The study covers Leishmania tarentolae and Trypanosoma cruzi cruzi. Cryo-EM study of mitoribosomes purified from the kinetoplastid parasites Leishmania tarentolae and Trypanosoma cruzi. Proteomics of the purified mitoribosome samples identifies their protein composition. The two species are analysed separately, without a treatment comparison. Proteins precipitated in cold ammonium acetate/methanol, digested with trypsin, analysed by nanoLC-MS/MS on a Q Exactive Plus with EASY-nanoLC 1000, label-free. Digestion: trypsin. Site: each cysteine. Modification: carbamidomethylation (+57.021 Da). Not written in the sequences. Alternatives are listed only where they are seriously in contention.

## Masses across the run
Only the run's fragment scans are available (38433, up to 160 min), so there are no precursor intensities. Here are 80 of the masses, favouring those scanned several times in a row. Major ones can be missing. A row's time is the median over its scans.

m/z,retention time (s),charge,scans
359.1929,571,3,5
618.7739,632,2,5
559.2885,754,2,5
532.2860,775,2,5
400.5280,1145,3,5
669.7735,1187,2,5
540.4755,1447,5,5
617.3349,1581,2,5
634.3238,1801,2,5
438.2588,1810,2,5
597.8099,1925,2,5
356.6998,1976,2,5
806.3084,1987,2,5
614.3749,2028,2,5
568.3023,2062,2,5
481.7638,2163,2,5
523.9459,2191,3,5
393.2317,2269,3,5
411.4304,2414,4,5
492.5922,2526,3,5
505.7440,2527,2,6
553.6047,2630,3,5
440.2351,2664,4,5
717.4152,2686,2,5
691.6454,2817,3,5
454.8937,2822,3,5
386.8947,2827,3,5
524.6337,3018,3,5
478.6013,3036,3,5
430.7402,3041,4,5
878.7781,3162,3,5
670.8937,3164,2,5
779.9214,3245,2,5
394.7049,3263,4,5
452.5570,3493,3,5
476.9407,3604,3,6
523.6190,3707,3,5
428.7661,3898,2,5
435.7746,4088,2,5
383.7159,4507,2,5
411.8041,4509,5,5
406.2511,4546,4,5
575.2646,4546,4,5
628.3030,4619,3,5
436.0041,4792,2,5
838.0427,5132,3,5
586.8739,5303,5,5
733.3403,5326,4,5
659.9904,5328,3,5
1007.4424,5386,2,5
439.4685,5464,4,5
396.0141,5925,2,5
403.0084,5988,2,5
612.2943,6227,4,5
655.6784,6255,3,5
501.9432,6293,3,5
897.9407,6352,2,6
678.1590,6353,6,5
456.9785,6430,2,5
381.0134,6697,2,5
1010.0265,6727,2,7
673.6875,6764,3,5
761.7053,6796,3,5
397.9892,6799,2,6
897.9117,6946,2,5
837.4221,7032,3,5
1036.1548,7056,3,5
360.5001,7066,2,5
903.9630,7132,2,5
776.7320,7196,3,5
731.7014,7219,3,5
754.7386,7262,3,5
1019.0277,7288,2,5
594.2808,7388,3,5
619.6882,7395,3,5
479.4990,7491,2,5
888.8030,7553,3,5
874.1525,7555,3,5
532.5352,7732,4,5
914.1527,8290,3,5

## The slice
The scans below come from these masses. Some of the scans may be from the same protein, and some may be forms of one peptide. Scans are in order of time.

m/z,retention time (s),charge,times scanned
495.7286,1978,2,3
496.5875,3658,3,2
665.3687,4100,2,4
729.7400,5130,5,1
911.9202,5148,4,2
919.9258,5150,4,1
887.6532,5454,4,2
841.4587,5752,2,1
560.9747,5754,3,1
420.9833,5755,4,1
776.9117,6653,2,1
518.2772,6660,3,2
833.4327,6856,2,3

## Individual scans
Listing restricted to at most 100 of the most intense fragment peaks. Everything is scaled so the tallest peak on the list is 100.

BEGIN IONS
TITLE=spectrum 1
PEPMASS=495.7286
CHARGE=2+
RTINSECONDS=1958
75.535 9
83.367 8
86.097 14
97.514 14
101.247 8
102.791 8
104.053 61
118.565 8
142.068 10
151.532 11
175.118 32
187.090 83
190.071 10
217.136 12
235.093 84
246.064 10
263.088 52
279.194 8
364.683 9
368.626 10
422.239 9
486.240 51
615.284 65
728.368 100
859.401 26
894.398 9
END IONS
Proposed peptide: MMLESSHR
Match confidence: 99%
From: Uncharacterized protein (C3747_13g43, A0A2V2XI05, Trypanosoma cruzi)
Peak annotations: 175.118 -> y1+ +R, 486.240 -> y4+ +SSH, 615.284 -> y5+ +E, 728.368 -> y6+ +L, 364.683 -> y6++, 859.401 -> y7+ +M, 263.088 -> b2+ +MM, 235.093 -> a2+, 86.097 -> immonium L/I, 104.053 -> immonium M

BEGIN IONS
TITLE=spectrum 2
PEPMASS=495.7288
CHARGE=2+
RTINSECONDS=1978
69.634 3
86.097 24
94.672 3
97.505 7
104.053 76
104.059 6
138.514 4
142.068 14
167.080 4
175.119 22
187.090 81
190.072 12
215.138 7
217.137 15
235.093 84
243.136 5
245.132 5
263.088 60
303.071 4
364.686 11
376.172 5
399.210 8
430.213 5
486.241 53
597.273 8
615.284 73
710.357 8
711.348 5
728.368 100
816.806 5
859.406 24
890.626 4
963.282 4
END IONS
Same precursor as scan 1 and at about the same time. Shared peaks include scan 1's b2+, y1+, y4+, y5+, y6+, y6++ and y7+.
Proposed peptide: MMLESSHR
Match confidence: 99%
From: Uncharacterized protein (C3747_13g43, A0A2V2XI05, Trypanosoma cruzi)
Peak annotations: 175.119 -> y1+ +R, 399.210 -> y3+ +SH, 486.241 -> y4+ +S, 615.284 -> y5+ +E, 728.368 -> y6+ +L, 364.686 -> y6++, 859.406 -> y7+ +M, 430.213 -> y7++, 263.088 -> b2+ +MM, 376.172 -> b3+ +L, 597.273 -> y5-H2O+, 710.357 -> y6-H2O+, 711.348 -> y6-NH3+, 235.093 -> a2+, 215.138 -> int. LE-CO, 217.137 -> int. ML-CO, 243.136 -> int. LE, 245.132 -> int. ML, 86.097 -> immonium L/I, 104.053 -> immonium M

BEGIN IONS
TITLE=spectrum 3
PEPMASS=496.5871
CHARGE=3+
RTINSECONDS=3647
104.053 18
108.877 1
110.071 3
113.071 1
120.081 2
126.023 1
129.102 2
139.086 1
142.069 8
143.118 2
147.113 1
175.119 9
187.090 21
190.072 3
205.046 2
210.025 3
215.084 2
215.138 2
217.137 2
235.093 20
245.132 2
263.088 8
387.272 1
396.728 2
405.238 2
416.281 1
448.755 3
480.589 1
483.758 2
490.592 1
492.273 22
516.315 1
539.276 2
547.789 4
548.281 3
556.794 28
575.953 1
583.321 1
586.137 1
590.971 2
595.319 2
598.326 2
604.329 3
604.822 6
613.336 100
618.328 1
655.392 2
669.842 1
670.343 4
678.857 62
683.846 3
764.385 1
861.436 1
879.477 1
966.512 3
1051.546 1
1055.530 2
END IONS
Relative to scan 2, this peptide measures about 497.30 Da heavier. Recurring here: scan 2's b2+ and y1+. Shifted by that mass, divided by the ion's charge: scan 2's y6++ to 613.336 (y10++ here), y7++ to 678.857 (y11++ here).
Proposed peptide: MMLESSHRELVR
Match confidence: 99%
From: Uncharacterized protein (C3747_13g43, A0A2V2XI05, Trypanosoma cruzi)
Peak annotations: 175.119 -> y1+ +R, 387.272 -> y3+ +LV, 516.315 -> y4+ +E, 405.238 -> y6++ +HR, 448.755 -> y7++ +S, 492.273 -> y8++ +S, 556.794 -> y9++ +E, 613.336 -> y10++ +L, 678.857 -> y11++ +M, 263.088 -> b2+ +MM, 655.392 -> y5-NH3+, 396.728 -> y6-NH3++, 879.477 -> y7-NH3+, 966.512 -> y8-NH3+, 483.758 -> y8-NH3++, 547.789 -> y9-H2O++, 548.281 -> y9-NH3++, 604.329 -> y10-H2O++, 604.822 -> y10-NH3++, 670.343 -> y11-NH3++, 235.093 -> a2+, 217.137 -> int. ML-CO, 245.132 -> int. ML, 104.053 -> immonium M, 110.071 -> immonium H

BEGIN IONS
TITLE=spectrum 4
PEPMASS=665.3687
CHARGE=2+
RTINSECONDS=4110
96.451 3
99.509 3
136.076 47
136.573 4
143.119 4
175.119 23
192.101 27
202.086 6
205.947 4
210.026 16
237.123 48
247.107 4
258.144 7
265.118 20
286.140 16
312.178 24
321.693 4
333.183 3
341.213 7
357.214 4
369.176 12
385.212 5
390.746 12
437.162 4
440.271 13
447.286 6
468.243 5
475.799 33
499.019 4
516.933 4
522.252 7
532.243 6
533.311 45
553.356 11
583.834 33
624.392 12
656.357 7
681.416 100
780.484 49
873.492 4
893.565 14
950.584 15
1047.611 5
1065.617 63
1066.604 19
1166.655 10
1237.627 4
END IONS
Proposed peptide: YTN(deam)GLVGALKHR
Match confidence: 99%
From: Uncharacterized protein (C3747_13g43, A0A2V2XI05, Trypanosoma cruzi)
Peak annotations: 175.119 -> y1+ +R, 312.178 -> y2+ +H, 440.271 -> y3+ +K, 553.356 -> y4+ +L, 624.392 -> y5+ +A, 681.416 -> y6+ +G, 341.213 -> y6++, 780.484 -> y7+ +V, 390.746 -> y7++, 893.565 -> y8+ +L, 447.286 -> y8++, 950.584 -> y9+ +G, 475.799 -> y9++, 1065.617 -> y10+ +N(deam), 533.311 -> y10++, 1166.655 -> y11+ +T, 583.834 -> y11++, 265.118 -> b2+ +YT, 437.162 -> b4+ +N(deam)G, 247.107 -> b2-H2O+, 532.243 -> b5-H2O+, 237.123 -> a2+, 656.357 -> p-H2O++, 286.140 -> int. N(deam)GL, 136.076 -> immonium Y

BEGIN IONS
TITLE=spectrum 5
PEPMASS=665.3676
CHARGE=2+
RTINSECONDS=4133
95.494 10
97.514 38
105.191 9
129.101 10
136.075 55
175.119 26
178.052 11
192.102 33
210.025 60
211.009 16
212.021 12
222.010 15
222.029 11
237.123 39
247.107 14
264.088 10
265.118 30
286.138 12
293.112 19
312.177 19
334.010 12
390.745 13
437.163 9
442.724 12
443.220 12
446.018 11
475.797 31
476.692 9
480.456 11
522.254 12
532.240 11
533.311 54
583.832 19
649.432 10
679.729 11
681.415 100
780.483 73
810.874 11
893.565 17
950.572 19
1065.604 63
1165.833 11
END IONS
The same precursor as scan 4 and at about the same time. Shared peaks include that scan's y6+, y7+, y7++, y8+, y9++, y10+, y10++ and y11++.
Proposed peptide: YTN(deam)GLVGALKHR
Match confidence: 99%
From: Uncharacterized protein (C3747_13g43, A0A2V2XI05, Trypanosoma cruzi)
Peak annotations: 175.119 -> y1+ +R, 312.177 -> y2+ +H, 681.415 -> y6+, 780.483 -> y7+ +V, 390.745 -> y7++, 893.565 -> y8+ +L, 475.797 -> y9++ +G, 1065.604 -> y10+ +N(deam), 533.311 -> y10++, 583.832 -> y11++ +T, 265.118 -> b2+ +YT, 437.163 -> b4+ +N(deam)G, 247.107 -> b2-H2O+, 532.240 -> b5-H2O+, 237.123 -> a2+, 286.138 -> int. N(deam)GL, 136.075 -> immonium Y

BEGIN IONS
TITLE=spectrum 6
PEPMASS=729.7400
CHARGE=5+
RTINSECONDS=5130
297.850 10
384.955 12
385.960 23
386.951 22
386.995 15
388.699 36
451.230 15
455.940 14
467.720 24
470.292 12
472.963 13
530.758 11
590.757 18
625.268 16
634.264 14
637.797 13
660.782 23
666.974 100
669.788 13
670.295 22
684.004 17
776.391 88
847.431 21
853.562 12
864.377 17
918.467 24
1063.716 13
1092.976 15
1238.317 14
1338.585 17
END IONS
Proposed peptide: KGHPSPSGADMDSAPPSSHAEGTPVGGQSAAPLDFER
Match confidence: 60%
From: Uncharacterized protein (C3747_13g43, A0A2V2XI05, Trypanosoma cruzi), if the peptide is right
Peak annotations: 451.230 -> y3+ +FER, 776.391 -> y6+ +PLD, 388.699 -> y6++, 847.431 -> y7+ +A, 918.467 -> y8+ +A, 467.720 -> b10++, 590.757 -> b12++ +MD, 634.264 -> b13++ +S, 1338.585 -> b14+ +A, 669.788 -> b14++, 625.268 -> b13-H2O++, 660.782 -> b14-H2O++, 1092.976 -> b23-NH3++

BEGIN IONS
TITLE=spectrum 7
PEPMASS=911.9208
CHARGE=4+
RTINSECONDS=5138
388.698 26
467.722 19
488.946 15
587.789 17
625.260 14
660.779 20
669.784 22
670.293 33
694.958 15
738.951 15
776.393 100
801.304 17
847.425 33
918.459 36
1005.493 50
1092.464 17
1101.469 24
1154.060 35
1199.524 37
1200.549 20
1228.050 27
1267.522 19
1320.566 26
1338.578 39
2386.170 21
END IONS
Proposed peptide: KGHPSPSGADMDSAPPSSHAEGTPVGGQSAAPLDFER
Match confidence: 90%
From: Uncharacterized protein (C3747_13g43, A0A2V2XI05, Trypanosoma cruzi)
Peak annotations: 776.393 -> y6+, 388.698 -> y6++, 847.425 -> y7+ +A, 918.459 -> y8+ +A, 1005.493 -> y9+ +S, 1154.060 -> y23++, 467.722 -> b10++, 1267.522 -> b13+ +MDS, 1338.578 -> b14+ +A, 669.784 -> b14++, 1101.469 -> b23++, 1199.524 -> b25++ +PV, 1228.050 -> b26++ +G, 1320.566 -> b28++ +GQ, 625.260 -> b13-H2O++, 660.779 -> b14-H2O++, 1092.464 -> b23-H2O++

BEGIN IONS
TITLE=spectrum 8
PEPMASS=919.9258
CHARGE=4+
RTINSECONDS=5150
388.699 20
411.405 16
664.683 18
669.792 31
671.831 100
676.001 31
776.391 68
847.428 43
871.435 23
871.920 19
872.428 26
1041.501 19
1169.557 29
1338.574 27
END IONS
Proposed peptide: KGHPSPSGADMDSAPPSSHAESTPVGGESAAPIDFER at M+1
Match confidence: 60%
From: a variant or close relative of Uncharacterized protein (C3747_13g43, A0A2V2XI05, Trypanosoma cruzi), if the peptide is right
Peak annotations: 776.391 -> y6+, 388.699 -> y6++, 847.428 -> y7+ +A, 1169.557 -> y23++, 1338.574 -> b14+, 669.792 -> b14++

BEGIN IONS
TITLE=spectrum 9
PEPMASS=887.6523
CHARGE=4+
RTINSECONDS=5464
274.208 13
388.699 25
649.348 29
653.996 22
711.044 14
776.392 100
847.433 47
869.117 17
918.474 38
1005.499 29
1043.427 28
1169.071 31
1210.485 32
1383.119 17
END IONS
Proposed peptide: GHPSPSGADMDSAPPSSHAESTPVGGESAAPIDFER
Match confidence: 60%
From: a variant or close relative of Uncharacterized protein (C3747_13g43, A0A2V2XI05, Trypanosoma cruzi), if the peptide is right
Peak annotations: 776.392 -> y6+, 388.699 -> y6++, 847.433 -> y7+ +A, 918.474 -> y8+ +A, 1005.499 -> y9+ +S, 1210.485 -> b13+, 1043.427 -> b22-H2O++

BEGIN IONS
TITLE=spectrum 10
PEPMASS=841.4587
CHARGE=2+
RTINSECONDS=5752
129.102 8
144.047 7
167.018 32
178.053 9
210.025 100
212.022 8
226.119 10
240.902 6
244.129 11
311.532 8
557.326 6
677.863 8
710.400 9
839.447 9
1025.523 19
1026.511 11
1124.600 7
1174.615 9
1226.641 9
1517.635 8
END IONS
Proposed peptide: LVDKTVWEPFYRK at M+1
Match confidence: 90%
From: Uncharacterized protein (C3747_13g43, A0A2V2XI05, Trypanosoma cruzi)
Peak annotations: 710.400 -> y5+, 839.447 -> y6+ +E, 1025.523 -> y7+ +W, 1124.600 -> y8+ +V, 557.326 -> b5+, 129.102 -> y1-H2O+

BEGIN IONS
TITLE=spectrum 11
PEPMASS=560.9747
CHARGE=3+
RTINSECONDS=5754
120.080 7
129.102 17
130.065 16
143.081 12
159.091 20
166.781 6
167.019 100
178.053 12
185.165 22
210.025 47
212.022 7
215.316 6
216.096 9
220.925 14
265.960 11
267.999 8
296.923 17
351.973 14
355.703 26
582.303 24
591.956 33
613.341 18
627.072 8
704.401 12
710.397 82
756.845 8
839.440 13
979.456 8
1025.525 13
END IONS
Proposed peptide: LVDKTVWEPFYRK
Match confidence: 90%
From: Uncharacterized protein (C3747_13g43, A0A2V2XI05, Trypanosoma cruzi)
Peak annotations: 613.341 -> y4+, 710.397 -> y5+ +P, 355.703 -> y5++, 839.440 -> y6+ +E, 1025.525 -> y7+ +W, 129.102 -> y1-H2O+, 185.165 -> a2+, 120.080 -> immonium F, 159.091 -> immonium W

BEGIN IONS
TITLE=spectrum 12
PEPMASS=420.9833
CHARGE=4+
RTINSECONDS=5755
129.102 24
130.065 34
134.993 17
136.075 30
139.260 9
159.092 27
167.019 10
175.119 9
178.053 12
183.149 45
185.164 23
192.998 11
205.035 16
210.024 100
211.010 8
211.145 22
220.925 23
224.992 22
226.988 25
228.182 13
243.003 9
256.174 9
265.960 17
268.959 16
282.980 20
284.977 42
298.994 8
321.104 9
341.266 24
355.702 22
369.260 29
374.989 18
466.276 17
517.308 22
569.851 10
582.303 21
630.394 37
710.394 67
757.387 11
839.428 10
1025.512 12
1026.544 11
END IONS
The same neutral mass as scan 11, at another charge and at about the same time. The peaks in common include that scan's y5+, y5++, y6+ and y7+.
Proposed peptide: LVDKTVWEPFYRK
Match confidence: 90%
From: Uncharacterized protein (C3747_13g43, A0A2V2XI05, Trypanosoma cruzi)
Peak annotations: 466.276 -> y3+ +YRK, 710.394 -> y5+ +PF, 355.702 -> y5++, 839.428 -> y6+ +E, 1025.512 -> y7+ +W, 129.102 -> y1-H2O+, 185.164 -> a2+, 136.075 -> immonium Y, 159.092 -> immonium W

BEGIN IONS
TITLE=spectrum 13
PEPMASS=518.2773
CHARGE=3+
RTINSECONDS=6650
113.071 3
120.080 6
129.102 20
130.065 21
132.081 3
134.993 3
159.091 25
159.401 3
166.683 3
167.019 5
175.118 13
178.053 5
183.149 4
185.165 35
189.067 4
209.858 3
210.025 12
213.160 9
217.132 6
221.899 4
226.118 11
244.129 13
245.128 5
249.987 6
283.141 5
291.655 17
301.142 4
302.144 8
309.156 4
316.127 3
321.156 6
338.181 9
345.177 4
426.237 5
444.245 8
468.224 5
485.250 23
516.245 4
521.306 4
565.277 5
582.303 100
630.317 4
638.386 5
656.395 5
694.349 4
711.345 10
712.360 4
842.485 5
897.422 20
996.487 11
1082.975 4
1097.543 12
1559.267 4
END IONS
Against scan 11, the neutral mass is about 128.09 Da lighter. Moved by the same mass, divided by the ion's charge: scan 11's y4+ to 485.250 (y3+ here), y5+ to 582.303 (y4+ here), y5++ to 291.655 (y4++ here), y6+ to 711.345 (y5+ here), y7+ to 897.422 (y6+ here).
Proposed peptide: LVDKTVWEPFYR
Match confidence: 99%
From: Uncharacterized protein (C3747_13g43, A0A2V2XI05, Trypanosoma cruzi)
Peak annotations: 175.118 -> y1+ +R, 338.181 -> y2+ +Y, 485.250 -> y3+ +F, 582.303 -> y4+ +P, 291.655 -> y4++, 711.345 -> y5+ +E, 897.422 -> y6+ +W, 996.487 -> y7+ +V, 1097.543 -> y8+ +T, 213.160 -> b2+ +LV, 656.395 -> b6+, 842.485 -> b7+ +W, 321.156 -> y2-NH3+, 468.224 -> y3-NH3+, 565.277 -> y4-NH3+, 283.141 -> y4-NH3++, 638.386 -> b6-H2O+, 185.165 -> a2+, 217.132 -> int. PF-CO, 244.129 -> int. DK, 245.128 -> int. PF, 316.127 -> int. WE, 345.177 -> int. DKT, 444.245 -> int. VDKT, 516.245 -> int. TVWE, 120.080 -> immonium F, 159.091 -> immonium W

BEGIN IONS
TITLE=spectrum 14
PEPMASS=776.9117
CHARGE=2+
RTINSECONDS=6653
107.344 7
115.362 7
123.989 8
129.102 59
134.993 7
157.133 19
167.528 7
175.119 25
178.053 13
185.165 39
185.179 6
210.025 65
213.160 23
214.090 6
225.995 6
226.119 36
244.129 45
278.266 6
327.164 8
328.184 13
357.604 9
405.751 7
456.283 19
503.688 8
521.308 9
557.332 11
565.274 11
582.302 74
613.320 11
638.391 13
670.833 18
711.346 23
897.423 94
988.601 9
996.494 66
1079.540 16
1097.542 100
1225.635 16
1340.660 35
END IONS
The same neutral mass as scan 13, in a different charge state and at about the same time. Shared peaks include that scan's b2+, y1+, y4+, y5+, y6+, y7+ and y8+.
Proposed peptide: LVDKTVWEPFYR
Match confidence: 99%
From: Uncharacterized protein (C3747_13g43, A0A2V2XI05, Trypanosoma cruzi)
Peak annotations: 175.119 -> y1+ +R, 582.302 -> y4+ +PFY, 711.346 -> y5+ +E, 897.423 -> y6+ +W, 996.494 -> y7+ +V, 1097.542 -> y8+ +T, 1225.635 -> y9+ +K, 613.320 -> y9++, 1340.660 -> y10+ +D, 670.833 -> y10++, 213.160 -> b2+ +LV, 328.184 -> b3+ +D, 456.283 -> b4+ +K, 557.332 -> b5+ +T, 565.274 -> y4-NH3+, 1079.540 -> y8-H2O+, 638.391 -> b6-H2O+, 185.165 -> a2+, 244.129 -> int. DK

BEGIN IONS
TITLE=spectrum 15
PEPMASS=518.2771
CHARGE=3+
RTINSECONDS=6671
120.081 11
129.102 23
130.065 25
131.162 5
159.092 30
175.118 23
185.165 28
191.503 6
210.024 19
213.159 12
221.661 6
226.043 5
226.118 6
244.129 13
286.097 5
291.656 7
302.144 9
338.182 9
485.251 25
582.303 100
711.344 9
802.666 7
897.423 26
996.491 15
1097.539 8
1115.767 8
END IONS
Same precursor as scan 13 and at about the same time. Shared peaks include that scan's y2+, y3+, y4+, y4++, y5+, y6+, y7+ and y8+.
Proposed peptide: LVDKTVWEPFYR
Match confidence: 99%
From: Uncharacterized protein (C3747_13g43, A0A2V2XI05, Trypanosoma cruzi)
Peak annotations: 175.118 -> y1+ +R, 338.182 -> y2+ +Y, 485.251 -> y3+ +F, 582.303 -> y4+ +P, 291.656 -> y4++, 711.344 -> y5+ +E, 897.423 -> y6+ +W, 996.491 -> y7+ +V, 1097.539 -> y8+ +T, 213.159 -> b2+ +LV, 185.165 -> a2+, 244.129 -> int. DK, 120.081 -> immonium F, 159.092 -> immonium W

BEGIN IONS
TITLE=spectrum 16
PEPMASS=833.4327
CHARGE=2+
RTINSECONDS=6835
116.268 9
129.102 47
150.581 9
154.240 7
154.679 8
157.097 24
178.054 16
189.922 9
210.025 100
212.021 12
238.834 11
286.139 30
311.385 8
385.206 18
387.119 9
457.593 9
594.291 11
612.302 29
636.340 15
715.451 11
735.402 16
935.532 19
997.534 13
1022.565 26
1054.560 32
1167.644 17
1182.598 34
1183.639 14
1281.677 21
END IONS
Proposed peptide: GVEVVCSGYGTVLAVR
Match confidence: 90%
From: Uncharacterized protein (C3747_13g43, A0A2V2XI05, Trypanosoma cruzi)
Peak annotations: 715.451 -> y7+, 935.532 -> y9+ +GY, 1022.565 -> y10+ +S, 1182.598 -> y11+ +C, 1281.677 -> y12+ +V, 157.097 -> b2+ +GV, 286.139 -> b3+ +E, 385.206 -> b4+ +V, 129.102 -> a2+

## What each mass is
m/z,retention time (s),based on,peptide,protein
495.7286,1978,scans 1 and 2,MMLESSHR,Uncharacterized protein (A0A2V2XI05)
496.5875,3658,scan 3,MMLESSHRELVR,Uncharacterized protein (A0A2V2XI05)
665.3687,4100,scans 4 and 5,YTN(deam)GLVGALKHR,Uncharacterized protein (A0A2V2XI05)
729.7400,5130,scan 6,KGHPSPSGADMDSAPPSSHAEGTPVGGQSAAPLDFER (uncertain),"Uncharacterized protein (A0A2V2XI05), if the peptide is right"
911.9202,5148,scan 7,KGHPSPSGADMDSAPPSSHAEGTPVGGQSAAPLDFER,Uncharacterized protein (A0A2V2XI05)
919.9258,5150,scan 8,KGHPSPSGADMDSAPPSSHAESTPVGGESAAPIDFER at M+1 (uncertain),"a variant or close relative of Uncharacterized protein (A0A2V2XI05), if the peptide is right"
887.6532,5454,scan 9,GHPSPSGADMDSAPPSSHAESTPVGGESAAPIDFER (uncertain),"a variant or close relative of Uncharacterized protein (A0A2V2XI05), if the peptide is right"
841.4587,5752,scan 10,LVDKTVWEPFYRK at M+1,Uncharacterized protein (A0A2V2XI05)
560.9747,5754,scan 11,LVDKTVWEPFYRK,Uncharacterized protein (A0A2V2XI05)
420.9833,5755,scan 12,LVDKTVWEPFYRK,Uncharacterized protein (A0A2V2XI05)
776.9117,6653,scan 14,LVDKTVWEPFYR,Uncharacterized protein (A0A2V2XI05)
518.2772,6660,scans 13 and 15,LVDKTVWEPFYR,Uncharacterized protein (A0A2V2XI05)
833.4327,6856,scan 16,GVEVVCSGYGTVLAVR,Uncharacterized protein (A0A2V2XI05)

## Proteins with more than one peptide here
- Scans 1, 2, 3, 4, 5, 7, 10, 11, 12, 13, 14, 15 and 16: 7 peptides of Uncharacterized protein (C3747_13g43, A0A2V2XI05, Trypanosoma cruzi). These scans cover residues 5-28 and 37-101 of its 314 residues. Scans 6, 8 and 9 may belong here too.